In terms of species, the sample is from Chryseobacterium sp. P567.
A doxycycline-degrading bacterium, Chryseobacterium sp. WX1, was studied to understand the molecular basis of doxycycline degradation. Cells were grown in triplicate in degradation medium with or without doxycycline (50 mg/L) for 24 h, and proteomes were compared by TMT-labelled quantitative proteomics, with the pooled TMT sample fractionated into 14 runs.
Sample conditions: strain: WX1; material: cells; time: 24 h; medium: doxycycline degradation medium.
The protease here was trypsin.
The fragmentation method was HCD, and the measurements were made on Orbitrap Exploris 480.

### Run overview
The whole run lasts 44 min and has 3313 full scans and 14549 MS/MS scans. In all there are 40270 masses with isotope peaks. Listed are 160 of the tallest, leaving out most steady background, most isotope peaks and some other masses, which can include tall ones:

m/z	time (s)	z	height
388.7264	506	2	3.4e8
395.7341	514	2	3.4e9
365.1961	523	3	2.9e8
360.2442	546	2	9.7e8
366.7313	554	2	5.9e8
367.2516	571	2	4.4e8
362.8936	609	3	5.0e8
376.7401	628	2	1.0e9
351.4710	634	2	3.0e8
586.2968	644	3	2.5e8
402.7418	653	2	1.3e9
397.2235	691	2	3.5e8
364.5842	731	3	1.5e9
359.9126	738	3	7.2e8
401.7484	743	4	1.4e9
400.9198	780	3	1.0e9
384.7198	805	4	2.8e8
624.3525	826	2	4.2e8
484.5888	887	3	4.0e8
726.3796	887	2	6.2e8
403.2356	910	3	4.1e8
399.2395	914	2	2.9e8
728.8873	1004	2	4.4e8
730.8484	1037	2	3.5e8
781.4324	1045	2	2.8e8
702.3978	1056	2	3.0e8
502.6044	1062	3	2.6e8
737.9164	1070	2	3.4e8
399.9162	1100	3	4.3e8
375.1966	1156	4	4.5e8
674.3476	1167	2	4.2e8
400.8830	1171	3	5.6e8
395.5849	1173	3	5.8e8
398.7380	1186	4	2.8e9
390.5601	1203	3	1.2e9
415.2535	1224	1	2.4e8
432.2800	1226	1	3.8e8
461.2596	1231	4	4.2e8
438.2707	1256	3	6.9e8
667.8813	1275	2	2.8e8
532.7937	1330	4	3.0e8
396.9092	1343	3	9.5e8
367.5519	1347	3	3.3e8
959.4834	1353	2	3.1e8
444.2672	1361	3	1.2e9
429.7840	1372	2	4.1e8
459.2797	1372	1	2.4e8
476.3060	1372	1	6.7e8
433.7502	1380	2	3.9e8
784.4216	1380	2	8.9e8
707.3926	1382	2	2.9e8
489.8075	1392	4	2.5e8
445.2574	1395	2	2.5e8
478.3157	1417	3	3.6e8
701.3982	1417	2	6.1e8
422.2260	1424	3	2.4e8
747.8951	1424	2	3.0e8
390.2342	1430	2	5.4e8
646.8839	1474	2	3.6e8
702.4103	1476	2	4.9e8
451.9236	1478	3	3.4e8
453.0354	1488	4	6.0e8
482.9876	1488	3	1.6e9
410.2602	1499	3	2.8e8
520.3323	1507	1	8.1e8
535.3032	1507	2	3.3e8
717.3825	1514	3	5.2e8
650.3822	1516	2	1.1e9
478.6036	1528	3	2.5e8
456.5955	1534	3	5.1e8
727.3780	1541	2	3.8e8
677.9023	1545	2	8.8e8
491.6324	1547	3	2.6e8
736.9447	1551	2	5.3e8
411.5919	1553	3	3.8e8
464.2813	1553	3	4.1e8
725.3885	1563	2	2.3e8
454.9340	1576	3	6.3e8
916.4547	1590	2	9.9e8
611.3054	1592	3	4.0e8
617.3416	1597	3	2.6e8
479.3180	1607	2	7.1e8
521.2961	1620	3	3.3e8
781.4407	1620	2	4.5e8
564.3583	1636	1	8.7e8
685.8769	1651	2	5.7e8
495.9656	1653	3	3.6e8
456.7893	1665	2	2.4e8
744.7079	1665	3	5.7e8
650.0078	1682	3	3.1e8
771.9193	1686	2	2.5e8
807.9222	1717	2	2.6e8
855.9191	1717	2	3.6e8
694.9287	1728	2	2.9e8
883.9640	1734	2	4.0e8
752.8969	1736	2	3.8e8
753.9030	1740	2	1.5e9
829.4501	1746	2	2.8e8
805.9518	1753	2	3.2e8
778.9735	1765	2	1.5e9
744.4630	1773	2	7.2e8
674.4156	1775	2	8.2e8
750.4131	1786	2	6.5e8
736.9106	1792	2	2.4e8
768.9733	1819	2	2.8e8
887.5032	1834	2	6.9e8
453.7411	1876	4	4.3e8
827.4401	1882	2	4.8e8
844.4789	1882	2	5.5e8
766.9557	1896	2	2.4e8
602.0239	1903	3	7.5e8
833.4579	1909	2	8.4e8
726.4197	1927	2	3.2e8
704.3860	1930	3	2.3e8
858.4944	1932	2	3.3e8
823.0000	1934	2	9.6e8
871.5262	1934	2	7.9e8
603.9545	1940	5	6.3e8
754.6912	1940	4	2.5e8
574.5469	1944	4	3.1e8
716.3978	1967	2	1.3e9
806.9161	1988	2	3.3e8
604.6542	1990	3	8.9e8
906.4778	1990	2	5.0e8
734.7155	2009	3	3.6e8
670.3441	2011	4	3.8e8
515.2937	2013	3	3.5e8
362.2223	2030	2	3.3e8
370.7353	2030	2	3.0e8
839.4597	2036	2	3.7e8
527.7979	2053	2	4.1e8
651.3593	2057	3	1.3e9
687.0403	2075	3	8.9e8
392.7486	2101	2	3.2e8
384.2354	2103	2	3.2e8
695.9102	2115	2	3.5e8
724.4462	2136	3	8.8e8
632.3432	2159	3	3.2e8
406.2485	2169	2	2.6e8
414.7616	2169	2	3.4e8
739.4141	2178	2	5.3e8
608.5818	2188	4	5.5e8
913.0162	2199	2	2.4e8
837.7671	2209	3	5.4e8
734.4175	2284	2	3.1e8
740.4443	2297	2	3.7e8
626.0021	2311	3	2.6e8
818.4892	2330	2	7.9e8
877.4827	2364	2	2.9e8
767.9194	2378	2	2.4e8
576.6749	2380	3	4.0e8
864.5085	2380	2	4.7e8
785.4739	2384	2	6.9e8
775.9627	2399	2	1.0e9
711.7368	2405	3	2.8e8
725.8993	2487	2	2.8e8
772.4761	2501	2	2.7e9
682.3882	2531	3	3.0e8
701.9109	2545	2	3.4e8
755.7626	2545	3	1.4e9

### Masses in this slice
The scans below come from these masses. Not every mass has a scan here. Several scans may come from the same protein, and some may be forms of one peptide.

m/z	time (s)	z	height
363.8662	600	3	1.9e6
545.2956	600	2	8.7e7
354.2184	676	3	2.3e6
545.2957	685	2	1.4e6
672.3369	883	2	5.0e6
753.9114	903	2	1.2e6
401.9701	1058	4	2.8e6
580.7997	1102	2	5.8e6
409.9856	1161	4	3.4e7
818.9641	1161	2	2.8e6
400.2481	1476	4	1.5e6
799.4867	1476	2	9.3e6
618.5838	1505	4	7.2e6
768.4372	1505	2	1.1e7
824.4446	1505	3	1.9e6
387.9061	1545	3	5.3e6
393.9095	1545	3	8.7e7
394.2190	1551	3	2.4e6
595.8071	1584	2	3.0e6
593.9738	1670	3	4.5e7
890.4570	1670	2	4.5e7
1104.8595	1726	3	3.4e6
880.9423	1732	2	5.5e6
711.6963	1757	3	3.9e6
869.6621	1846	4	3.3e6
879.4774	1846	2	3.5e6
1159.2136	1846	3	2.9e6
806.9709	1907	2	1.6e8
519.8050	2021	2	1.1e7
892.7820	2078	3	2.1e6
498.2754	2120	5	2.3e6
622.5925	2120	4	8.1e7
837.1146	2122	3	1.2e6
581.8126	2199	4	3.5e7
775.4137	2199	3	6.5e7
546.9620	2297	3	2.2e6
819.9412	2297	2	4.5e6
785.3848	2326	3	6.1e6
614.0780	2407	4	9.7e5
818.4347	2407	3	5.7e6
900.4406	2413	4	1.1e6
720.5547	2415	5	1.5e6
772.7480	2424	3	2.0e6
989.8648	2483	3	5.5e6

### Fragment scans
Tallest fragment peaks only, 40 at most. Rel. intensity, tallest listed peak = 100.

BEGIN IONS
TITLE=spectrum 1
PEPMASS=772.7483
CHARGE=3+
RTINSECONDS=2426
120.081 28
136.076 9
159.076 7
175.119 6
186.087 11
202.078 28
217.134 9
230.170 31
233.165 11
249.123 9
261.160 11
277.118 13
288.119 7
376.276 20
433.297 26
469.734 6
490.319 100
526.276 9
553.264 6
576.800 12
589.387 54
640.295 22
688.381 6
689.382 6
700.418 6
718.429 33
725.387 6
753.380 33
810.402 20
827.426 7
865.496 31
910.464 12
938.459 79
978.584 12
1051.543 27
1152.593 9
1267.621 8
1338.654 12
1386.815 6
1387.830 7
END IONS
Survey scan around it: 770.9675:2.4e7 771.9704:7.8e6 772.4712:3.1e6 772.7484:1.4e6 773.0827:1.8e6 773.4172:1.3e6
Peak annotations: y1 = 376.276, y2 = 433.297, y3 = 490.319, y4 = 589.387, y5 = 718.429, y6 = 865.496, y7 = 978.584, b2 = 553.264, b3 = 640.295, b4 = 753.380, b5 = 810.402, b6 = 938.459, b7 = 1051.543, b8 = 1152.593, b9 = 1267.621, b10 = 1338.654, y5-H2O = 700.418, a4 = 725.387, a6 = 910.464, int GQ = 186.087, int LF-CO = 233.165, int FE-CO = 249.123, int LF = 261.160, int FE = 277.118, int TN(deam)A = 288.119, imm. F = 120.081, imm. Y = 136.076, whole tag = 230.170
Proposed peptide: (tmt)-YC(cam)SLGQITN(deam)ALFEVGGK(tmt)
Reliability: 0.98

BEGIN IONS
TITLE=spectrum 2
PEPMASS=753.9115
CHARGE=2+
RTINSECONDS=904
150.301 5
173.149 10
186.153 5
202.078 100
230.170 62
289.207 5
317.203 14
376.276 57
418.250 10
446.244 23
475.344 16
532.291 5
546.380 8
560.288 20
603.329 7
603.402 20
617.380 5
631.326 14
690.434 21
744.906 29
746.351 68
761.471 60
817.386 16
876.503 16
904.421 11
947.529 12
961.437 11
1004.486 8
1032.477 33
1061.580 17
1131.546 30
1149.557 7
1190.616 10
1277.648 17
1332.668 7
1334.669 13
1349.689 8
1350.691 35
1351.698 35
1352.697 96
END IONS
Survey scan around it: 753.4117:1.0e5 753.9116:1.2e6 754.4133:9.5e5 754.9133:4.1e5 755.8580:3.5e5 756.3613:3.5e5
Peak annotations: y1 = 376.276, y2 = 475.344, y3 = 546.380, y4 = 603.402, y5 = 690.434, y6 = 761.471, y7 = 876.503, y8 = 947.529, y9 = 1061.580, y10 = 1190.616, b1 = 317.203, b2 = 446.244, b3 = 560.288, b4 = 631.326, b5 = 746.351, b6 = 817.386, b7 = 904.421, b8 = 961.437, b9 = 1032.477, b10 = 1131.546, a1 = 289.207, a2 = 418.250, a3 = 532.291, a4 = 603.329, a9 = 1004.486, prec-H2O 2+ = 744.906, whole tag = 230.170
Proposed peptide: (tmt)-SENADASGAVK(tmt)
Reliability: 0.99

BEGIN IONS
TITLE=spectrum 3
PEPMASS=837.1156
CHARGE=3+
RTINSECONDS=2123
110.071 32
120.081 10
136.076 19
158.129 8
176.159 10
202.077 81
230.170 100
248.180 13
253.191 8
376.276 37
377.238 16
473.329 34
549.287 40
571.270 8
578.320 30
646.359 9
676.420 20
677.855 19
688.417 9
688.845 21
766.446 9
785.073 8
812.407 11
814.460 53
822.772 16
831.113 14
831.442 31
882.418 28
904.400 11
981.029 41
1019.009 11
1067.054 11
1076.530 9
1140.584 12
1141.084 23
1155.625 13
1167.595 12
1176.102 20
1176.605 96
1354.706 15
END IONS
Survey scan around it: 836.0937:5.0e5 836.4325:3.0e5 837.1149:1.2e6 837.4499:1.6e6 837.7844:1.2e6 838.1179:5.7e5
Peak annotations: -
Proposed peptide: no confident match

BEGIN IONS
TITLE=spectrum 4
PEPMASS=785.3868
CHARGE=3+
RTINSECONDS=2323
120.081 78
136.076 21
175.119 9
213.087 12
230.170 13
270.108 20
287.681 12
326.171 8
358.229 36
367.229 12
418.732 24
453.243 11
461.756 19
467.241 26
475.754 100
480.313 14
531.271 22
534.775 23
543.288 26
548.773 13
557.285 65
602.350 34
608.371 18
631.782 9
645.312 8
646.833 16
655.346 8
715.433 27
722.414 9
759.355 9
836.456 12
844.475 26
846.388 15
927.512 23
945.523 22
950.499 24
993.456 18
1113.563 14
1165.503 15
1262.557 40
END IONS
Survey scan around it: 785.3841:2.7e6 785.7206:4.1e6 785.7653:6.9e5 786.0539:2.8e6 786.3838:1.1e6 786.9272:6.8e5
Peak annotations: y1 = 175.119, y4 = 531.271, y5 = 645.312, y6 = 759.355, y7 = 846.388, y8 = 993.456, y10 = 1165.503, y11 = 1262.557, y11 2+ = 631.782, b1 = 358.229, b3 = 602.350, b4 = 715.433, b5 = 844.475, b6 = 945.523, b6-H2O = 927.512, int PGD = 270.108, imm. F = 120.081, whole tag = 230.170
Proposed peptide: (tmt)-QPFIETFPGDFSNNPMQR
Reliability: 0.99

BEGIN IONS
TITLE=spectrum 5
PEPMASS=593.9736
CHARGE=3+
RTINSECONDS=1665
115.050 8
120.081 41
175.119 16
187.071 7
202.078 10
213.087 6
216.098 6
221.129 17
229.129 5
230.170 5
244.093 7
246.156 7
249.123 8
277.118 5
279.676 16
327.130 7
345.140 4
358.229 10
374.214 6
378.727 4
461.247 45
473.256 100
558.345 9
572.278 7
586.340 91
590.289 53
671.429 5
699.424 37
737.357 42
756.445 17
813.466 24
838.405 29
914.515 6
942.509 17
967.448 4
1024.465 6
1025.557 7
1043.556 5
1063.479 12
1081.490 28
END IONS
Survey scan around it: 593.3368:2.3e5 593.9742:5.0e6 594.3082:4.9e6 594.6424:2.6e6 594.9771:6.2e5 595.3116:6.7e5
Peak annotations: y1 = 175.119, y2 = 246.156, y3 = 374.214, y4 = 461.247, y5 = 590.289, y6 = 737.357, y7 = 838.405, y8 = 967.448, y9 = 1024.465, y10 = 1081.490, b1 = 358.229, b2 = 473.256, b3 = 586.340, b4 = 699.424, b5 = 756.445, b6 = 813.466, b7 = 942.509, b8 = 1043.556, y2-NH3 = 229.129, y5-H2O = 572.278, y10-H2O = 1063.479, a3 = 558.345, a4 = 671.429, a7 = 914.515, int GG = 115.050, int GE = 187.071, int SQ = 216.098, int TF-CO = 221.129, int GGE = 244.093, int TF = 249.123, int FE = 277.118, int ESQ-H2O = 327.130, int ESQ = 345.140, imm. F = 120.081, whole tag = 230.170
Proposed peptide: (tmt)-QDIIGGETFESQAR
Reliability: 0.85
Alternative assignments: (tmt)-QDILGGETFESQAR, 0.15

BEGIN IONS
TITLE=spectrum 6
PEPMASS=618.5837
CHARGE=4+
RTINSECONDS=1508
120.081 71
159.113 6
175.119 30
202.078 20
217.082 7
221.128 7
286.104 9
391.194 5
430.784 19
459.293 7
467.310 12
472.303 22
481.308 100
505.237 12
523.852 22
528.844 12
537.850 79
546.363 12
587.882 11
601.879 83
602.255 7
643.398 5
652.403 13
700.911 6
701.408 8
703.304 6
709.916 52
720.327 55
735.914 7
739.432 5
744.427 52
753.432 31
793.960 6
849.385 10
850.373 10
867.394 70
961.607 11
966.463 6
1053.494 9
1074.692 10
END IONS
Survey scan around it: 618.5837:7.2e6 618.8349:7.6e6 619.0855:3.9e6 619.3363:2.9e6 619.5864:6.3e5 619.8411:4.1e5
Peak annotations: y1 = 175.119, y3 = 391.194, y4 = 505.237, y6 = 720.327, y7 = 867.394, y8 = 966.463, y9 = 1053.494, b4 2+ = 430.784, b5 = 961.607, b5 2+ = 481.308, b6 = 1074.692, b6 2+ = 537.850, b7 2+ = 601.879, b8 2+ = 652.403, b9 2+ = 709.916, b10 2+ = 753.432, y5-NH3 = 602.255, y6-NH3 = 703.304, y7-H2O = 849.385, y7-NH3 = 850.373, b5-H2O 2+ = 472.303, b6-H2O 2+ = 528.844, b8-H2O 2+ = 643.398, b9-H2O 2+ = 700.911, b9-NH3 2+ = 701.408, b10-H2O 2+ = 744.427, b11-H2O 2+ = 793.960, int TD = 217.082, imm. F = 120.081
Proposed peptide: (tmt)-K(tmt)TTATIQTDSVFTNNTDR
Reliability: 0.99

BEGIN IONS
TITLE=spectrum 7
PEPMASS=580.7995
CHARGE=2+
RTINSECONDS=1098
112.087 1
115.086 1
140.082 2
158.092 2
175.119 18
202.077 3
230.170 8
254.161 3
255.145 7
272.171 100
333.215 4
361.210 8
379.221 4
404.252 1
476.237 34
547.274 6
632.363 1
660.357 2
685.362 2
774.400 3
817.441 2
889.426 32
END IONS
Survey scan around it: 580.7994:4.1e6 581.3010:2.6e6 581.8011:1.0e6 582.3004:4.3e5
Peak annotations: y1 = 175.119, y2 = 272.171, y6 = 685.362, b1 = 361.210, b2 = 476.237, b3 = 547.274, b4 = 660.357, b5 = 774.400, b6 = 889.426, y1-NH3 = 158.092, y2-H2O = 254.161, y2-NH3 = 255.145, a1 = 333.215, a4 = 632.363, imm. R-NH3 = 112.087, whole tag = 230.170
Proposed peptide: (tmt)-MN(deam)AINDPR
Reliability: 0.99

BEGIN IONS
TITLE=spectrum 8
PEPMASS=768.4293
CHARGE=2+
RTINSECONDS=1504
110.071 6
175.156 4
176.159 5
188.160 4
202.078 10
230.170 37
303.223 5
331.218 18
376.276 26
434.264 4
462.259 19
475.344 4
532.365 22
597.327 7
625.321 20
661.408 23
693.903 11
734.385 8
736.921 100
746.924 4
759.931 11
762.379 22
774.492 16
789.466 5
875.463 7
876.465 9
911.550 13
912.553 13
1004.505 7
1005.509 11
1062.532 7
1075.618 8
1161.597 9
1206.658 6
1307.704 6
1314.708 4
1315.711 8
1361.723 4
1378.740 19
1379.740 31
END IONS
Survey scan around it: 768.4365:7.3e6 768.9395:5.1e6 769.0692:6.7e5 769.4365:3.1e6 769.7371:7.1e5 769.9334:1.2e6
Peak annotations: y1 = 376.276, y2 = 475.344, y3 = 532.365, y4 = 661.408, y5 = 774.492, y6 = 911.550, b1 = 331.218, b2 = 462.259, b3 = 625.321, b4 = 762.379, b5 = 875.463, b6 = 1004.505, a1 = 303.223, a2 = 434.264, a3 = 597.327, a4 = 734.385, imm. H = 110.071, whole tag = 230.170, y6 isotope = 912.553
Proposed peptide: (tmt)-TMYHIEGVK(tmt)
Reliability: 0.90

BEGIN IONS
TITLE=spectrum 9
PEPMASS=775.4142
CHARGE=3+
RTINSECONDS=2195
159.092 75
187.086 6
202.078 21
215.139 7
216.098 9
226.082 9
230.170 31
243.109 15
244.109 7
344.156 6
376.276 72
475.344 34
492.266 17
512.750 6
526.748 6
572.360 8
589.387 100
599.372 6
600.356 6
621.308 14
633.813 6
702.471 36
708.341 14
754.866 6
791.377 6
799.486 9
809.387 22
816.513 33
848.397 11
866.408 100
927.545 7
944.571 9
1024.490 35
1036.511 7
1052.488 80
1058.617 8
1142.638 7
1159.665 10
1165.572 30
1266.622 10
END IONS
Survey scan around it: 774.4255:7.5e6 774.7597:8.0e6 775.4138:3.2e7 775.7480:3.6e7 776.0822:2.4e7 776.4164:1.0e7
Peak annotations: y1 = 376.276, y2 = 475.344, y3 = 589.387, y4 = 702.471, y5 = 816.513, y6 = 944.571, y7 = 1058.617, y8 = 1159.665, b2 = 492.266, b3 = 621.308, b4 = 708.341, b5 = 809.387, b6 = 866.408, b7 = 1052.488, b8 = 1165.572, b9 = 1266.622, y3-NH3 = 572.360, y5-NH3 = 799.486, y6-NH3 = 927.545, y8-NH3 = 1142.638, b5-H2O = 791.377, b6-H2O = 848.397, a7 = 1024.490, int IT = 215.139, int TN = 216.098, int NQ = 243.109, int GW = 244.109, int TNQ = 344.156, imm. W = 159.092, whole tag = 230.170
Proposed peptide: (tmt)-FDESTGWITNQNINVK(tmt)
Reliability: 0.99

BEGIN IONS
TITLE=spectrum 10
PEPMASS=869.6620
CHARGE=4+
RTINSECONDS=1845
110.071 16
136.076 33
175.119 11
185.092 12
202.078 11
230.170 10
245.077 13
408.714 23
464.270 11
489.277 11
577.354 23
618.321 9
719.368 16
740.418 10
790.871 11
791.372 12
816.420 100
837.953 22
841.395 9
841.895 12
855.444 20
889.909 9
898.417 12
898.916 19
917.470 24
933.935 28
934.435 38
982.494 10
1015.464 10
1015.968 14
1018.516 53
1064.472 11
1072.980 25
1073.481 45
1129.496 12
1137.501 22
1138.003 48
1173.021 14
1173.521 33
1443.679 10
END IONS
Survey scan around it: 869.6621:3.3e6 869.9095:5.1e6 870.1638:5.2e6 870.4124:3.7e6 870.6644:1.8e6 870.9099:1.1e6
Peak annotations: y1 = 175.119, y4 = 489.277, y5 = 618.321, y6 = 719.368, y7 = 816.420, y7 2+ = 408.714, y8 = 917.470, y9 = 1018.516, b2 = 464.270, b3 = 577.354, b4 = 740.418, b5 = 855.444, b10 = 1443.679, b11 2+ = 790.871, b12 2+ = 841.395, b13 2+ = 898.417, b14 2+ = 933.935, b15 2+ = 1015.464, b16 2+ = 1072.980, b17 2+ = 1137.501, b18 2+ = 1173.021, b13-NH3 2+ = 889.909, b16-NH3 2+ = 1064.472, int DE = 245.077, imm. H = 110.071, imm. Y = 136.076, whole tag = 230.170, b11 2+ isotope = 791.372, b12 2+ isotope = 841.895, b13 2+ isotope = 898.916, b14 2+ isotope = 934.435, b15 2+ isotope = 1015.968, b16 2+ isotope = 1073.481, b17 2+ isotope = 1138.003, b18 2+ isotope = 1173.521
Proposed peptide: (tmt)-YAIYDNC(cam)NSLHTNAYDEAITTPTEQSVR
Reliability: 0.99

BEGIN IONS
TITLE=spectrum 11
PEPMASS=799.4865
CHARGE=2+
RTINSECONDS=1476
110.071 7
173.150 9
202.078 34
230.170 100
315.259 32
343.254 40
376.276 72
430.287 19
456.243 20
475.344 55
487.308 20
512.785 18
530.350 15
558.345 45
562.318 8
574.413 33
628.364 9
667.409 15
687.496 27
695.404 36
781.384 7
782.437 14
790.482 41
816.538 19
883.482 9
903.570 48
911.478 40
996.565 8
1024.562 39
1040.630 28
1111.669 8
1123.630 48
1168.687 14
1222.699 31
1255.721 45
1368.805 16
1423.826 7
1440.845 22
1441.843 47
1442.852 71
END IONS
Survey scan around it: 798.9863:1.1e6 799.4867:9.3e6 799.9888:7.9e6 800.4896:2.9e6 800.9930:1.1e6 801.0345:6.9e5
Peak annotations: y1 = 376.276, y2 = 475.344, y3 = 574.413, y4 = 687.496, y5 = 816.538, y6 = 903.570, y7 = 1040.630, y8 = 1111.669, y9 = 1168.687, y10 = 1255.721, y10 2+ = 628.364, b1 = 343.254, b2 = 430.287, b3 = 487.308, b4 = 558.345, b5 = 695.404, b6 = 782.437, b7 = 911.478, b7 2+ = 456.243, b8 = 1024.562, b8 2+ = 512.785, b9 = 1123.630, b9 2+ = 562.318, b10 = 1222.699, a1 = 315.259, a4 = 530.350, a5 = 667.409, a7 = 883.482, a8 = 996.565, prec-H2O 2+ = 790.482, imm. H = 110.071, whole tag = 230.170
Proposed peptide: (tmt)-ISGAHSELVVK(tmt)
Reliability: 0.99

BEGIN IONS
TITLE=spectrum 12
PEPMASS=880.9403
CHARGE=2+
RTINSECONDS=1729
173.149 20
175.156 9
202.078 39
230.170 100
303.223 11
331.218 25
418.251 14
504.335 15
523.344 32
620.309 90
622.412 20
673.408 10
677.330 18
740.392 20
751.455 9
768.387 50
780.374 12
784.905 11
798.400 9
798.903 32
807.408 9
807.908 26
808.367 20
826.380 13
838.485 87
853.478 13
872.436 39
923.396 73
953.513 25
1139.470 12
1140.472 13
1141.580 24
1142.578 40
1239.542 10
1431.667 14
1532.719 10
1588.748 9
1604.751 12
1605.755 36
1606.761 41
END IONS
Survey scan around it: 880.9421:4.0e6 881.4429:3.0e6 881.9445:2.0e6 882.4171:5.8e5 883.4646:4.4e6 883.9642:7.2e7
Peak annotations: y2 = 523.344, y3 = 622.412, y4 = 751.455, y5 = 838.485, y6 = 953.513, y8 = 1141.580, b1 = 331.218, b2 = 418.251, b4 = 620.309, b5 = 677.330, b6 = 808.367, b7 = 923.396, b9 = 1139.470, b11 2+ = 798.400, a1 = 303.223, a6 = 780.374, prec-NH3 2+ = 872.436, int SEVK(tmt) = 673.408, whole tag = 230.170, b9 isotope = 1140.472
Proposed peptide: (tmt)-TSSDGMN(deam)SEVK(tmt)F
Reliability: 0.99

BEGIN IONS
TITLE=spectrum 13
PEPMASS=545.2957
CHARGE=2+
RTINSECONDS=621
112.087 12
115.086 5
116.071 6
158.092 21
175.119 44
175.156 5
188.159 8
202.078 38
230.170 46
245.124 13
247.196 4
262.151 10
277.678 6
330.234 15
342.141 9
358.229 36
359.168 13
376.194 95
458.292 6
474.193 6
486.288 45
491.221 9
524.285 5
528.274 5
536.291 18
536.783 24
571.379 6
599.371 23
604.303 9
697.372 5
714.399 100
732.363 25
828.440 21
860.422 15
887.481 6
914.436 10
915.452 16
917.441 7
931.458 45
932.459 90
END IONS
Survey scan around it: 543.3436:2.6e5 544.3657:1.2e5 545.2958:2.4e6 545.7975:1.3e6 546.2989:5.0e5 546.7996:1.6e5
Peak annotations: y1 = 175.119, y2 = 262.151, y3 = 376.194, y4 = 491.221, y5 = 604.303, y6 = 732.363, b1 = 358.229, b2 = 486.288, b3 = 599.371, b4 = 714.399, b5 = 828.440, y1-NH3 = 158.092, y2-NH3 = 245.124, y3-NH3 = 359.168, y4-NH3 = 474.193, b4-NH3 = 697.372, a1 = 330.234, a2 = 458.292, a3 = 571.379, prec-H2O 2+ = 536.291, prec-NH3 2+ = 536.783, imm. R-NH3 = 112.087, whole tag = 230.170
Proposed peptide: (tmt)-QQLDNSR
Reliability: 0.95

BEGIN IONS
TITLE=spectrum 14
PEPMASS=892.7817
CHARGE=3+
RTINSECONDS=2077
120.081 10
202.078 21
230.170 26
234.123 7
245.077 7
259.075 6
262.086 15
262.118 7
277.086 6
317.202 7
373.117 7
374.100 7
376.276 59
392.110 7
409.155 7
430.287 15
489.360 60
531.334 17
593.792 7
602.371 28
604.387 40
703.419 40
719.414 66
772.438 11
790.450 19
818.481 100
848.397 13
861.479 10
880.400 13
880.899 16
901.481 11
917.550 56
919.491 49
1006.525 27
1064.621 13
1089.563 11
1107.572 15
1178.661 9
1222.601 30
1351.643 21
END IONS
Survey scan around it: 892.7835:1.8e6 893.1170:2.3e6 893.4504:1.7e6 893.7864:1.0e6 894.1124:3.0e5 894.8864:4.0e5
Peak annotations: y1 = 376.276, y2 = 489.360, y3 = 604.387, y4 = 719.414, y5 = 818.481, y6 = 917.550, y7 = 1064.621, y8 = 1178.661, b1 = 317.202, b2 = 430.287, b3 = 531.334, b4 = 602.371, b5 = 703.419, b6 = 790.450, b7 = 919.491, b8 = 1006.525, b9 = 1107.572, b10 = 1222.601, b11 = 1351.643, b6-H2O = 772.438, b7-H2O = 901.481, b9-H2O = 1089.563, int NF-CO = 234.123, int DE = 245.077, int EM(ox)-H2O = 259.075, int M(ox)N = 262.086, int NF = 262.118, int EM(ox) = 277.086, int DEM(ox)-H2O = 374.100, int DEM(ox) = 392.110, int M(ox)NF = 409.155, imm. F = 120.081, whole tag = 230.170
Proposed peptide: (tmt)-SITATSESTDEM(ox)NFVVDDIK(tmt)
Reliability: 0.99

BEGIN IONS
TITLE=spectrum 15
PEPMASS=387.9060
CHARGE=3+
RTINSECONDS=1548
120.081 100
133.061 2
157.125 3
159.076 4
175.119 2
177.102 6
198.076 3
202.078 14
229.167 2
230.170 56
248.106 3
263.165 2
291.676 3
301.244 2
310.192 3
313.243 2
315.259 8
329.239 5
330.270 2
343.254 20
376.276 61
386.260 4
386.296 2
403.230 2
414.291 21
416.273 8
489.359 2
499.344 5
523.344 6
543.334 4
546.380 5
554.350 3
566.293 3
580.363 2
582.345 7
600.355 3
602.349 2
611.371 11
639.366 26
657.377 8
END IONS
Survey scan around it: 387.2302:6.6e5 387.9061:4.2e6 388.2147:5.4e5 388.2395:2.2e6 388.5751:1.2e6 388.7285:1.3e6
Peak annotations: -
Proposed peptide: not identified

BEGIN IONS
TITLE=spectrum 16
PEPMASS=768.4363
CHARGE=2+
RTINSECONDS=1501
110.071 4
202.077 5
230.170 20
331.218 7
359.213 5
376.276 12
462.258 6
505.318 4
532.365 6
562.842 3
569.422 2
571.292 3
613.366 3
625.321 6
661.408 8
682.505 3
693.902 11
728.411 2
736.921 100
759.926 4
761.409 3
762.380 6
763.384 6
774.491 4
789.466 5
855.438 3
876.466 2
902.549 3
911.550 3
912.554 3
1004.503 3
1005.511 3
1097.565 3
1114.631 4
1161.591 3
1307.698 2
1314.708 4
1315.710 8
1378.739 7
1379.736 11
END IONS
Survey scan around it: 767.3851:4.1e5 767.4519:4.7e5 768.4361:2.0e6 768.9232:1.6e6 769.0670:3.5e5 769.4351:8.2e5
Same precursor as scan 8 and at about the same time. Recurring here: scan 8's b3, b4, b6, y1, y3, y4, y5 and y6.
Peak annotations: y1 = 376.276, y3 = 532.365, y4 = 661.408, y5 = 774.491, y6 = 911.550, b1 = 331.218, b2 = 462.258, b3 = 625.321, b4 = 762.380, b6 = 1004.503, prec-NH3 2+ = 759.926, imm. H = 110.071, whole tag = 230.170, y6 isotope = 912.554, b6 isotope = 1005.511
Proposed peptide: (tmt)-TMYHIEGVK(tmt)
Reliability: 0.99

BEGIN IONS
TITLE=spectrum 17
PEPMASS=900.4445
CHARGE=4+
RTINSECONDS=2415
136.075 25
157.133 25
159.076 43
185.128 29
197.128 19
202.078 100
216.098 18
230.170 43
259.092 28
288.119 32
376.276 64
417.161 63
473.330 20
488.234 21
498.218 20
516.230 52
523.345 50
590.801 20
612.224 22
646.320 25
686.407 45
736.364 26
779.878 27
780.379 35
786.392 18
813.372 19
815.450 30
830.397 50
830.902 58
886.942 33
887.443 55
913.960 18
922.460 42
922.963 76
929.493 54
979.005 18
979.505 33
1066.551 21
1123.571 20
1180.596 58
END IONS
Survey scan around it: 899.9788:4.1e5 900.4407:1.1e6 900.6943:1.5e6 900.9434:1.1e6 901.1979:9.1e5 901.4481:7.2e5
Peak annotations: y1 = 376.276, y2 = 523.345, y3 = 686.407, y4 = 815.450, y5 = 929.493, y6 = 1066.551, y7 = 1123.571, y8 = 1180.596, y8 2+ = 590.801, y10 2+ = 736.364, y11 2+ = 779.878, y13 2+ = 886.942, y14 2+ = 922.460, y15 2+ = 979.005, b2 = 159.076, b3 = 288.119, b4 = 417.161, b5 = 516.230, y9-NH3 2+ = 646.320, b5-H2O = 498.218, a5 = 488.234, int AI-CO = 157.133, int AI = 185.128, int NT = 216.098, int EE = 259.092, imm. Y = 136.075, whole tag = 230.170, y11 2+ isotope = 780.379, y13 2+ isotope = 887.443, y14 2+ isotope = 922.963, y15 2+ isotope = 979.505
Proposed peptide: SAEEVVNTAIQEDANAIALTSYQGGHNEYFK(tmt)
Reliability: 0.99

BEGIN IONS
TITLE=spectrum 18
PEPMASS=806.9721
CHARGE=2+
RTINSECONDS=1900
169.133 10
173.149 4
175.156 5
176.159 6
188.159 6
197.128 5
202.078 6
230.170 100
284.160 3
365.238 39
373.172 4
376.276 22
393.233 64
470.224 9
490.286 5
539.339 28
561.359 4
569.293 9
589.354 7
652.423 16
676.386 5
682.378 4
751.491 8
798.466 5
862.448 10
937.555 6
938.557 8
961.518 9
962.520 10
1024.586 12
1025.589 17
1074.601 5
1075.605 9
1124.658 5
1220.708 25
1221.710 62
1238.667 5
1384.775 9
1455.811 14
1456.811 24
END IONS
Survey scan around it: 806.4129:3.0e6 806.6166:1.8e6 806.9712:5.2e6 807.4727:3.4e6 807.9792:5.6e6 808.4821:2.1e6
Peak annotations: y1 = 376.276, y2 = 539.339, y3 = 652.423, y4 = 751.491, y6 = 937.555, y7 = 1024.586, y9 = 1220.708, b1 = 393.233, b2 = 490.286, b3 = 589.354, b4 = 676.386, b6 = 862.448, b7 = 961.518, b8 = 1074.601, a1 = 365.238, a3 = 561.359, int PV-CO = 169.133, int PV = 197.128, int PVS = 284.160, int VSGE = 373.172, int PVSGE = 470.224, int PVSGEV = 569.293, whole tag = 230.170, b7 isotope = 962.520
Proposed peptide: (tmt)-YPVSGEVIYK(tmt)
Reliability: 0.99

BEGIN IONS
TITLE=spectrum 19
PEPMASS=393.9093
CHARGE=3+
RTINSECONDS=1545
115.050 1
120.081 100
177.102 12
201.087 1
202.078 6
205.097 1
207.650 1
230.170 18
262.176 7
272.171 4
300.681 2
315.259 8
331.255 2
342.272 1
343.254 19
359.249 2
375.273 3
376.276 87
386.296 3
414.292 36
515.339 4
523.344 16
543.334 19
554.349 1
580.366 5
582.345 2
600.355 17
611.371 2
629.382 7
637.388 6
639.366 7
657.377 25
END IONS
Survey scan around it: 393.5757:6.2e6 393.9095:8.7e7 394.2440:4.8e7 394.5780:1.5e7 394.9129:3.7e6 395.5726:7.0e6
Peak annotations: y1 = 376.276, y2 = 523.344, y2 2+ = 262.176, y3 = 580.366, y4 = 637.388, b1 = 343.254, b2 = 414.292, b3 = 543.334, b4 = 600.355, b5 = 657.377, y1-NH3 = 359.249, b4-H2O = 582.345, b5-H2O = 639.366, a1 = 315.259, a2 = 386.296, a3 = 515.339, a5 = 629.382, int GG = 115.050, int GF-CO = 177.102, int AE = 201.087, int GF = 205.097, imm. F = 120.081, whole tag = 230.170
Proposed peptide: (tmt)-IAEGGFK(tmt)
Reliability: 0.99

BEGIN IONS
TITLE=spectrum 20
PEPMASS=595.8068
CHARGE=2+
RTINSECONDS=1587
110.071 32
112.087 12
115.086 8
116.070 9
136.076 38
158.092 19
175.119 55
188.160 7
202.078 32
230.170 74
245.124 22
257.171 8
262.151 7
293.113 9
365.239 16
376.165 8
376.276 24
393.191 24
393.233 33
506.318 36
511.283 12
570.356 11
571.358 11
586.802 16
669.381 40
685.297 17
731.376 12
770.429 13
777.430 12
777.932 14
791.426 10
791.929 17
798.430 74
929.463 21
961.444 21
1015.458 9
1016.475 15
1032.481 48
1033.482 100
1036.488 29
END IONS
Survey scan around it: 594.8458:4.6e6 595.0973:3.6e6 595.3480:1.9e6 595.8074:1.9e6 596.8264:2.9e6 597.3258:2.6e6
Peak annotations: y1 = 175.119, y2 = 262.151, y3 = 393.191, y5 = 685.297, b1 = 393.233, b2 = 506.318, b3 = 669.381, b4 = 798.430, b5 = 929.463, y1-NH3 = 158.092, y2-NH3 = 245.124, y3-NH3 = 376.165, a1 = 365.239, a4 = 770.429, prec-H2O 2+ = 586.802, int YE = 293.113, imm. R-NH3 = 112.087, imm. Y = 136.076, whole tag = 230.170
Proposed peptide: (tmt)-YLYEMSR
Reliability: 0.99

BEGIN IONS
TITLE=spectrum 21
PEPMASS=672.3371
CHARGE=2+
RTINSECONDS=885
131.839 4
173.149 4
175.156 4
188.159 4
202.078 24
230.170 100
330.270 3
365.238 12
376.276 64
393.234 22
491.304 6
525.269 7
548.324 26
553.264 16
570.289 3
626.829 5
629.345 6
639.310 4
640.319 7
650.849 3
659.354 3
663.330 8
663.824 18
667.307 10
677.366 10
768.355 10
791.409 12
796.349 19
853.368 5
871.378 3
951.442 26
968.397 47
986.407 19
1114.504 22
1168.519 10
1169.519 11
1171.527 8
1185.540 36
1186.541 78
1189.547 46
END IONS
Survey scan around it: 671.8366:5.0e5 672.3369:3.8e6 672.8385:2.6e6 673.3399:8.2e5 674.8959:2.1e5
Peak annotations: y1 = 376.276, y2 = 491.304, y3 = 548.324, y4 = 677.366, y5 = 791.409, y6 = 951.442, b1 = 393.234, b2 = 553.264, b3 = 667.307, b4 = 796.349, b5 = 853.368, b6 = 968.397, y4-H2O = 659.354, a1 = 365.238, a2 = 525.269, a3 = 639.310, a4 = 768.355, prec-H2O 2+ = 663.330, prec-NH3 2+ = 663.824, whole tag = 230.170
Proposed peptide: (tmt)-YC(cam)NEGDK(tmt)
Reliability: 0.99

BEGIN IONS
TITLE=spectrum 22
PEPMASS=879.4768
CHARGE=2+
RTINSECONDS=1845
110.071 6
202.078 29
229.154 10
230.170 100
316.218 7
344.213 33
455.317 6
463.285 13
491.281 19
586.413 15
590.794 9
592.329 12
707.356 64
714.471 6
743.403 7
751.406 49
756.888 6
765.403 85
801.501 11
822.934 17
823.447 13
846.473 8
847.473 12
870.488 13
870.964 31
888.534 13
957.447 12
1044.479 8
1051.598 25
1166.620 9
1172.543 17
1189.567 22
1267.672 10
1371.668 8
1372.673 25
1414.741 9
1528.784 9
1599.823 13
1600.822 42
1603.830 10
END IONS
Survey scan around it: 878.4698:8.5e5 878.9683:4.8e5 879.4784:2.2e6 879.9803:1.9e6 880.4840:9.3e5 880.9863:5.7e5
Peak annotations: y2 = 229.154, y3 = 586.413, y4 = 714.471, y5 = 801.501, y6 = 888.534, y7 = 1051.598, y8 = 1166.620, y9 = 1267.672, y10 = 1414.741, b1 = 344.213, b2 = 491.281, b3 = 592.329, b4 = 707.356, b6 = 957.447, b7 = 1044.479, b8 = 1172.543, b9 2+ = 765.403, b9-NH3 2+ = 756.888, a1 = 316.218, a2 = 463.285, prec-NH3 2+ = 870.964, int K(tmt)P = 455.317, whole tag = 230.170
Proposed peptide: (tmt)-NFTDYSSQK(tmt)PL
Reliability: 0.99

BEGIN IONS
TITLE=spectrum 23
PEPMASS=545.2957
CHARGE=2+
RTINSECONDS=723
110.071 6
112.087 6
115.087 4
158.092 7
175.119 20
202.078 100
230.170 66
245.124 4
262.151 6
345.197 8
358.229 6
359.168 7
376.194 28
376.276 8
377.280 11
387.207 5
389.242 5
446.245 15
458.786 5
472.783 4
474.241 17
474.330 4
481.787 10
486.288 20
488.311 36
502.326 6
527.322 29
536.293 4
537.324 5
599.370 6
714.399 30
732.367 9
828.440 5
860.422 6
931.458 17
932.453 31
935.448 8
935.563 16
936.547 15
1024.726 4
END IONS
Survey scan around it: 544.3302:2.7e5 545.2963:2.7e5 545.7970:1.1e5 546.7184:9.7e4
Same precursor as scan 13, but 2 min later. Recurring here: scan 13's b2, b3, b4, b5, y1, y2, y3 and y6.
Peak annotations: y1 = 175.119, y2 = 262.151, y3 = 376.194, y6 = 732.367, b1 = 358.229, b2 = 486.288, b3 = 599.370, b4 = 714.399, b5 = 828.440, y1-NH3 = 158.092, y2-NH3 = 245.124, y3-NH3 = 359.168, prec-H2O 2+ = 536.293, imm. R-NH3 = 112.087, whole tag = 230.170
Proposed peptide: (tmt)-QQLDNSR
Reliability: 0.90

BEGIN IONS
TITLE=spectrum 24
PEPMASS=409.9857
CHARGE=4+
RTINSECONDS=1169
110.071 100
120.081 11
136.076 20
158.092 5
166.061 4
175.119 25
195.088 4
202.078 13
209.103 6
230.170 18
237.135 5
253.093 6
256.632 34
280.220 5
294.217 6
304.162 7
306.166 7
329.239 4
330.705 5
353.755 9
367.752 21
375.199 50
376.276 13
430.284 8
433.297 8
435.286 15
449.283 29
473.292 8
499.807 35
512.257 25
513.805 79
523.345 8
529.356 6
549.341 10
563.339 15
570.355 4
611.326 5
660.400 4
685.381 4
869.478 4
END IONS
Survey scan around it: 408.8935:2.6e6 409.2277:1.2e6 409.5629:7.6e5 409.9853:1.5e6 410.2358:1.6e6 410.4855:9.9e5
Peak annotations: y1 = 175.119, y2 = 304.162, y3 = 375.199, y4 = 512.257, y4 2+ = 256.632, y5 = 611.326, y5 2+ = 306.166, b1 2+ = 294.217, b2 2+ = 367.752, b3 2+ = 449.283, b4 2+ = 513.805, b5 2+ = 563.339, y1-NH3 = 158.092, int HA = 209.103, int VH = 237.135, imm. H = 110.071, imm. F = 120.081, imm. Y = 136.076, whole tag = 230.170
Proposed peptide: (tmt)-K(tmt)FYEVHAER
Reliability: 0.99

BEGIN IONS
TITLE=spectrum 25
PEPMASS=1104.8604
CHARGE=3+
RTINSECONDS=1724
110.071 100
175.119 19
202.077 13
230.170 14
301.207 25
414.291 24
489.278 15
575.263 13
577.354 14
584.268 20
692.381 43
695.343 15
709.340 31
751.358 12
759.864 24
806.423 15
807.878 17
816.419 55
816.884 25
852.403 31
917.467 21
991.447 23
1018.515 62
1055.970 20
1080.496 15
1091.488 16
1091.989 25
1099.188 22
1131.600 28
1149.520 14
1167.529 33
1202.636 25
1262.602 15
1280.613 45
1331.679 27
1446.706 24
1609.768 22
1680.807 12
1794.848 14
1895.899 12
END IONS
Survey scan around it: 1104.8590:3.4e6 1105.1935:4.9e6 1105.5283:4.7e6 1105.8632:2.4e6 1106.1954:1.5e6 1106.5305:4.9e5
Compared with scan 10, this peptide measures about 163.06 Da lighter. Recurring here: scan 10's y1, y4, y7, y8 and y9. Moved by the same mass: that scan's b2 to 301.207 (b1 here), b3 to 414.291 (b2 here), b4 to 577.354 (b3 here), b5 to 692.381 (b4 here), b10 to 1280.613 (b9 here).
Peak annotations: y1 = 175.119, y4 = 489.278, y7 = 816.419, y8 = 917.467, y9 = 1018.515, y10 = 1131.600, y11 = 1202.636, y12 = 1331.679, y13 = 1446.706, y14 = 1609.768, y15 = 1680.807, y16 = 1794.848, y17 = 1895.899, b1 = 301.207, b2 = 414.291, b3 = 577.354, b4 = 692.381, b5 = 806.423, b7 = 1080.496, b8 = 1167.529, b9 = 1280.613, b10 2+ = 709.340, b11 2+ = 759.864, b12 2+ = 816.884, b13 2+ = 852.403, b15 2+ = 991.447, b16 2+ = 1055.970, b17 2+ = 1091.488, b8-H2O = 1149.520, b9-H2O = 1262.602, b12-H2O 2+ = 807.878, prec-NH3 3+ = 1099.188, imm. H = 110.071, whole tag = 230.170, b17 2+ isotope = 1091.989
Proposed peptide: (tmt)-AIYDNC(cam)NSLHTNAYDEAITTPTEQSVR
Reliability: 0.99

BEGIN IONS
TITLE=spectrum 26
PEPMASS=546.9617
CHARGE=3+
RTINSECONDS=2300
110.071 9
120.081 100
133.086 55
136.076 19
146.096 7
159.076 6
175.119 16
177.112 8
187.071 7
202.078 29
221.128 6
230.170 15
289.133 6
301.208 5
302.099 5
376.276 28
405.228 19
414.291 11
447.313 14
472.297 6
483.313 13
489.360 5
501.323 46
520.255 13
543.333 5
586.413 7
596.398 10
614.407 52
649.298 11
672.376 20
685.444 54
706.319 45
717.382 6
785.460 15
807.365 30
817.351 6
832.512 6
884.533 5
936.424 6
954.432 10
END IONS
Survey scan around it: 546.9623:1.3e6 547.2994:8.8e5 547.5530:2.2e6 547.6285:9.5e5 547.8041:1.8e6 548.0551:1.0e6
Peak annotations: y1 = 175.119, y3 = 405.228, y4 = 520.255, y5 = 649.298, y6 = 706.319, y7 = 807.365, y8 = 954.432, b1 = 301.208, b2 = 414.291, b3 = 501.323, b4 = 614.407, b5 = 685.444, b6 = 832.512, y2-NH3 = 289.133, y8-H2O = 936.424, b3-H2O = 483.313, b4-H2O = 596.398, a4 = 586.413, int TG = 159.076, int GE = 187.071, int GED = 302.099, imm. F = 120.081, whole tag = 230.170
Proposed peptide: (tmt)-ALSLAFTGEDVMR
Reliability: 0.99

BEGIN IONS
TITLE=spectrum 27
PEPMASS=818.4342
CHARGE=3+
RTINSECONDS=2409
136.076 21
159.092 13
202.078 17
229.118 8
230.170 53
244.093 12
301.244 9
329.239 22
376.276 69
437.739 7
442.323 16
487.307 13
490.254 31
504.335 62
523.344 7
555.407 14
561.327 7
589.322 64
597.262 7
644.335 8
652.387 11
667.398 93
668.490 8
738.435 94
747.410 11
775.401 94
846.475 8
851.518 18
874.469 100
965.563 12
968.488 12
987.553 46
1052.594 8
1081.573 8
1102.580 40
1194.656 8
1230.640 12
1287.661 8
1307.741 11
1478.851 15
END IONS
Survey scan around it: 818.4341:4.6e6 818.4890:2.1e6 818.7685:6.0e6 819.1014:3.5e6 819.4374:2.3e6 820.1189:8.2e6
Peak annotations: y1 = 376.276, y2 = 504.335, y3 = 667.398, y4 = 738.435, y5 = 851.518, y6 = 965.563, y7 = 1052.594, b2 = 490.254, b3 = 589.322, b4 = 775.401, b5 = 874.469, b6 = 987.553, b7 = 1102.580, b8 = 1230.640, b9 = 1287.661, y2-NH3 = 487.307, a3 = 561.327, a4 = 747.410, a5 = 846.475, int EV = 229.118, int DQ = 244.093, imm. Y = 136.076, imm. W = 159.092, whole tag = 230.170
Proposed peptide: (tmt)-MEVWVLDQGNSNLAYQK(tmt)
Reliability: 0.99

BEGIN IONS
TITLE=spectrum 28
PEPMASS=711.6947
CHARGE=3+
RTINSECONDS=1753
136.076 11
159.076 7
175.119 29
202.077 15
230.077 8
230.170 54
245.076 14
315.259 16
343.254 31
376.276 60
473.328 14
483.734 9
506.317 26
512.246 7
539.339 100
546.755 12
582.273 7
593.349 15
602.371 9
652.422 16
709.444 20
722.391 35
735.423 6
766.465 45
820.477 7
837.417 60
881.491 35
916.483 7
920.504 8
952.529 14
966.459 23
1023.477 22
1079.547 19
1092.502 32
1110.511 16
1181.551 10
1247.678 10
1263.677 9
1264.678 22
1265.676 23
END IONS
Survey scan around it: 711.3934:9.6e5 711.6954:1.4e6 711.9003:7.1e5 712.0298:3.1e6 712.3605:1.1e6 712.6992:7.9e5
Peak annotations: y1 = 376.276, y2 = 539.339, y3 = 652.422, y4 = 709.444, y5 = 766.465, y6 = 881.491, y7 = 952.529, b1 = 343.254, b2 = 506.317, b3 = 593.349, b4 = 722.391, b5 = 837.417, b6 = 966.459, b7 = 1023.477, b8 = 1110.511, b9 = 1181.551, b8-H2O = 1092.502, a1 = 315.259, int SA = 159.076, int N(deam)GG = 230.077, int ED = 245.076, imm. Y = 136.076, whole tag = 230.170
Proposed peptide: (tmt)-IYSEDEGSAAN(deam)GGLYK(tmt)
Reliability: 0.99

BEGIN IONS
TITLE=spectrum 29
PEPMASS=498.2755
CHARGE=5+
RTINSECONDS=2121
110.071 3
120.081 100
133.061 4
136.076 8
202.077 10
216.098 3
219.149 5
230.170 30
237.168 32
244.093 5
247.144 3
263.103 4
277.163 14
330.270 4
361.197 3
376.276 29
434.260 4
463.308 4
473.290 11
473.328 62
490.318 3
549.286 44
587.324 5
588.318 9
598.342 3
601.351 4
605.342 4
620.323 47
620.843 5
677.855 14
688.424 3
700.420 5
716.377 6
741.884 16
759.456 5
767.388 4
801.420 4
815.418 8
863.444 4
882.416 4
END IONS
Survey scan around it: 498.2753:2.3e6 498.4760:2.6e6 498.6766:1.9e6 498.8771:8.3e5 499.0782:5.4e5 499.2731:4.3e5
Peak annotations: y1 = 376.276, y2 = 473.328, y2 2+ = 237.168, y4 = 688.424, y5 = 759.456, b2 = 434.260, b3 = 549.286, b4 = 620.323, b5 = 767.388, b6 = 882.416, b8 2+ = 677.855, b9 2+ = 741.884, b10 2+ = 815.418, int TN = 216.098, int FV-CO = 219.149, int DQ = 244.093, int FV = 247.144, int FD = 263.103, int DK(tmt) = 473.290, int DK(tmt)D = 588.318, int K(tmt)DQ = 601.351, int DK(tmt)DQ = 716.377, imm. F = 120.081, whole tag = 230.170
Proposed peptide: (tmt)-FGDAFDK(tmt)DQFVATNPK(tmt)
Reliability: 0.99

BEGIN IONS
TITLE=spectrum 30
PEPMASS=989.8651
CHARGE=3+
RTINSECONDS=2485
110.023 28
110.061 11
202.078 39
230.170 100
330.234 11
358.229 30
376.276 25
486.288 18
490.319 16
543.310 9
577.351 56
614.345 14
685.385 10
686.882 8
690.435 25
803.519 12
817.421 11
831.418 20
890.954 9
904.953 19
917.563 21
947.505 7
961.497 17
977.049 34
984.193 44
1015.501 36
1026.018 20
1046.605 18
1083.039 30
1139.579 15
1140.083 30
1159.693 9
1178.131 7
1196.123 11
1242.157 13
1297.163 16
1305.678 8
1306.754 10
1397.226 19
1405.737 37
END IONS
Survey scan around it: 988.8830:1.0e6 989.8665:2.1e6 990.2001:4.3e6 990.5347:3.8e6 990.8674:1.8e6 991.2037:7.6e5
Peak annotations: y1 = 376.276, y2 = 490.319, y3 = 577.351, y4 = 690.435, y5 = 803.519, y6 = 917.563, y7 = 1046.605, y8 = 1159.693, y9 = 1306.754, y12 2+ = 977.049, y19 2+ = 1305.678, b1 = 358.229, b2 = 486.288, b3 = 543.310, b4 = 614.345, b5 = 685.385, b8 = 1015.501, b9 2+ = 686.882, b11 2+ = 831.418, b12 2+ = 904.953, b13 2+ = 961.497, b14 2+ = 1026.018, b15 2+ = 1083.039, b16 2+ = 1139.579, b17 2+ = 1196.123, y19-NH3 2+ = 1297.163, a1 = 330.234, prec-NH3 3+ = 984.193, whole tag = 230.170, b16 2+ isotope = 1140.083
Proposed peptide: (tmt)-QQGAANTDK(tmt)C(cam)EFLENLISNK(tmt)
Reliability: 0.99

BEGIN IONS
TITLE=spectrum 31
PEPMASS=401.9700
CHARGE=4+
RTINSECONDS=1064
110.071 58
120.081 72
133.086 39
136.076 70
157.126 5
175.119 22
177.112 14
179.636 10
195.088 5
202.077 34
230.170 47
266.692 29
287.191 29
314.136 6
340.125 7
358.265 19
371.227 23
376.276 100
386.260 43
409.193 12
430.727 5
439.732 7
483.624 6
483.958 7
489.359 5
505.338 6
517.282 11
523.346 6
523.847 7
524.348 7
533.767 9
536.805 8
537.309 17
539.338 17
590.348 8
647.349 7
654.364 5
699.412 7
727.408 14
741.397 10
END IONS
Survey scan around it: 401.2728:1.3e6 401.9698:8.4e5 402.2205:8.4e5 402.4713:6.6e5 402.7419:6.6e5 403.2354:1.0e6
Peak annotations: y1 = 376.276, y2 = 539.338, y3 = 654.364, y4 = 741.397, y5 2+ = 439.732, b1 = 287.191, b2 = 386.260, b4 = 590.348, b5 = 727.408, b8 2+ = 533.767, y5-H2O 2+ = 430.727, a2 = 358.265, a3 = 505.338, a5 = 699.412, int GH = 195.088, int HSD = 340.125, imm. H = 110.071, imm. F = 120.081, imm. Y = 136.076, whole tag = 230.170
Proposed peptide: (tmt)-GVFGHHSDYK(tmt)
Reliability: 0.99

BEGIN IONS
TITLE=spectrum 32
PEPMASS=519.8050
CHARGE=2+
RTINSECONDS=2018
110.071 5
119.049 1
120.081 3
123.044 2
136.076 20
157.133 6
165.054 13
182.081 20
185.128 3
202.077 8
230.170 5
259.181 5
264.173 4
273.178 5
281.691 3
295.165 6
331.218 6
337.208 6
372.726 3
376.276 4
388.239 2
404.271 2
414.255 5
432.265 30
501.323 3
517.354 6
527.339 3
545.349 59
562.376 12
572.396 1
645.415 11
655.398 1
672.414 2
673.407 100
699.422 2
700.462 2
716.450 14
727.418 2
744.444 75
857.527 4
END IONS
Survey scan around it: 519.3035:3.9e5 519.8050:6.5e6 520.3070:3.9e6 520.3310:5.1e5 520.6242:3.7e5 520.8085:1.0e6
Peak annotations: y1 = 182.081, y2 = 295.165, b1 = 331.218, b2 = 432.265, b3 = 545.349, b4 = 673.407, b5 = 744.444, b6 = 857.527, b2-H2O = 414.255, b3-H2O = 527.339, b4-H2O = 655.398, b5-NH3 = 727.418, a2 = 404.271, a3 = 517.354, a4 = 645.415, a5 = 716.450, int AL-CO = 157.133, int AL = 185.128, imm. Y = 136.076, whole tag = 230.170
Proposed peptide: (tmt)-TTLQALY
Reliability: 0.99

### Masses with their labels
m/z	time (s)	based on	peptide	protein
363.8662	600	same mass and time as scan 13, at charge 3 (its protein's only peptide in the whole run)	(tmt)-QQLDNSR	RND transporter (A0A0N0ZU28) (rests on one peptide)
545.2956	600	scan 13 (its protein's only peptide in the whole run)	(tmt)-QQLDNSR	RND transporter (A0A0N0ZU28) (rests on one peptide)
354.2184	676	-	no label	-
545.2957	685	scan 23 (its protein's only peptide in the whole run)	(tmt)-QQLDNSR	RND transporter (A0A0N0ZU28) (rests on one peptide)
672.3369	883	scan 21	(tmt)-YC(cam)NEGDK(tmt)	psd
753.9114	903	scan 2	(tmt)-SENADASGAVK(tmt)	Uncharacterized protein (A0A411DJ26)
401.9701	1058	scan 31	(tmt)-GVFGHHSDYK(tmt)	Uncharacterized protein (A0A411DM40)
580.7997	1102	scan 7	(tmt)-MN(deam)AINDPR	icmF
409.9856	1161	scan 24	(tmt)-K(tmt)FYEVHAER	ndk
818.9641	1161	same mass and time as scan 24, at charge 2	(tmt)-K(tmt)FYEVHAER	ndk
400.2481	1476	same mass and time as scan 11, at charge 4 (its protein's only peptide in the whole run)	(tmt)-ISGAHSELVVK(tmt)	Efflux RND transporter permease subunit (A0A411DK41) (rests on one peptide)
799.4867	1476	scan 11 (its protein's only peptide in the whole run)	(tmt)-ISGAHSELVVK(tmt)	Efflux RND transporter permease subunit (A0A411DK41) (rests on one peptide)
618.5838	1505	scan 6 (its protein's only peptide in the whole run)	(tmt)-K(tmt)TTATIQTDSVFTNNTDR	Polyisoprenoid-binding protein (A0A411DPE3) (rests on one peptide)
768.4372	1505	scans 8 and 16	(tmt)-TMYHIEGVK(tmt)	icmF
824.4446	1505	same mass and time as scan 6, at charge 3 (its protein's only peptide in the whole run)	(tmt)-K(tmt)TTATIQTDSVFTNNTDR	Polyisoprenoid-binding protein (A0A411DPE3) (rests on one peptide)
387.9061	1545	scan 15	no label	-
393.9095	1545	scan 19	(tmt)-IAEGGFK(tmt)	ndk
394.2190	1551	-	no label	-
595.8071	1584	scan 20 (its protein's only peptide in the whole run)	(tmt)-YLYEMSR	Crp/Fnr family transcriptional regulator (A0A411DQ91) (rests on one peptide)
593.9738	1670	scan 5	(tmt)-QDIIGGETFESQAR	Peptidylprolyl isomerase (A0A411DQT4)
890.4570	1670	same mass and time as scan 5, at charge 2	(tmt)-QDIIGGETFESQAR	Peptidylprolyl isomerase (A0A411DQT4)
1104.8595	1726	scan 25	(tmt)-AIYDNC(cam)NSLHTNAYDEAITTPTEQSVR	icmF
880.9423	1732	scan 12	(tmt)-TSSDGMN(deam)SEVK(tmt)F	Uncharacterized protein (A0A411DM40)
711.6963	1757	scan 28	(tmt)-IYSEDEGSAAN(deam)GGLYK(tmt)	Peptidylprolyl isomerase (A0A411DQT4)
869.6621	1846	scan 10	(tmt)-YAIYDNC(cam)NSLHTNAYDEAITTPTEQSVR	icmF
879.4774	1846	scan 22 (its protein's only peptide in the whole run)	(tmt)-NFTDYSSQK(tmt)PL	Riboflavin biosynthesis protein (A0A411DMY9) (rests on one peptide)
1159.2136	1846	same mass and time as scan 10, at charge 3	(tmt)-YAIYDNC(cam)NSLHTNAYDEAITTPTEQSVR	icmF
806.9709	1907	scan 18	(tmt)-YPVSGEVIYK(tmt)	psd
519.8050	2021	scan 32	(tmt)-TTLQALY	icmF
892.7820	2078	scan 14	(tmt)-SITATSESTDEM(ox)NFVVDDIK(tmt)	Uncharacterized protein (A0A411DJ26)
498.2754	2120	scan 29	(tmt)-FGDAFDK(tmt)DQFVATNPK(tmt)	glyQS
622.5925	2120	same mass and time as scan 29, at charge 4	(tmt)-FGDAFDK(tmt)DQFVATNPK(tmt)	glyQS
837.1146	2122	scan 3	no label	-
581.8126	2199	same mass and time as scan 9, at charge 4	(tmt)-FDESTGWITNQNINVK(tmt)	Uncharacterized protein (A0A411DJ26)
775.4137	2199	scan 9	(tmt)-FDESTGWITNQNINVK(tmt)	Uncharacterized protein (A0A411DJ26)
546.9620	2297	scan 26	(tmt)-ALSLAFTGEDVMR	ydiU
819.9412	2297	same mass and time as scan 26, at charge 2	(tmt)-ALSLAFTGEDVMR	ydiU
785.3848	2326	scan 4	(tmt)-QPFIETFPGDFSNNPMQR	ydiU
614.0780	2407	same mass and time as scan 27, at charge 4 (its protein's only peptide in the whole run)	(tmt)-MEVWVLDQGNSNLAYQK(tmt)	a variant or close relative of sprA (rests on one peptide)
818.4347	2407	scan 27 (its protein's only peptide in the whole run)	(tmt)-MEVWVLDQGNSNLAYQK(tmt)	a variant or close relative of sprA (rests on one peptide)
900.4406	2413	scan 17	SAEEVVNTAIQEDANAIALTSYQGGHNEYFK(tmt)	icmF
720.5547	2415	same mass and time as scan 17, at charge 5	SAEEVVNTAIQEDANAIALTSYQGGHNEYFK(tmt)	icmF
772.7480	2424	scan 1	(tmt)-YC(cam)SLGQITN(deam)ALFEVGGK(tmt)	icmF
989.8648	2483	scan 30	(tmt)-QQGAANTDK(tmt)C(cam)EFLENLISNK(tmt)	Peptidylprolyl isomerase (A0A411DQT4)

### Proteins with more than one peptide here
- Scans 1, 7, 8, 10, 16, 17, 25 and 32: 7 peptides of Fused isobutyryl-CoA mutase (icmF, A0A1Z3W583, Chryseobacterium indologenes). These scans cover residues 50-80, 252-259, 456-464, 905-938 and 1094-1110 of its 1115 residues.
- Scans 2, 9 and 14: 3 peptides of Uncharacterized protein (EU348_03895, A0A411DJ26, Chryseobacterium indologenes). These scans cover residues 92-111, 242-252 and 303-318 of its 349 residues.
- Scans 4 and 26: 2 peptides of Protein nucleotidyltransferase YdiU (ydiU, A0A411DRP9, Chryseobacterium indologenes). These scans cover residues 8-25 and 161-173 of its 513 residues.
- Scans 5, 28 and 30: 3 peptides of Peptidylprolyl isomerase (EU348_16520, A0A411DQT4, Chryseobacterium indologenes). These scans cover residues 59-78 and 208-237 of its 455 residues.
- Scans 12 and 31: 2 peptides of Uncharacterized protein (EU348_09640, A0A411DM40, Chryseobacterium indologenes). These scans cover residues 7-16 and 110-121 of its 121 residues.
- Scans 18 and 21: 2 peptides of Phosphatidylserine decarboxylase proenzyme (psd, A0A411DRF1, Chryseobacterium indologenes). These scans cover residues 106-115 and 165-171 of its 218 residues.
- Scans 19 and 24: 2 peptides of Nucleoside diphosphate kinase (ndk, A0A0N0IW66, Chryseobacterium indologenes). These scans cover residues 26-32 and 48-56 of its 138 residues.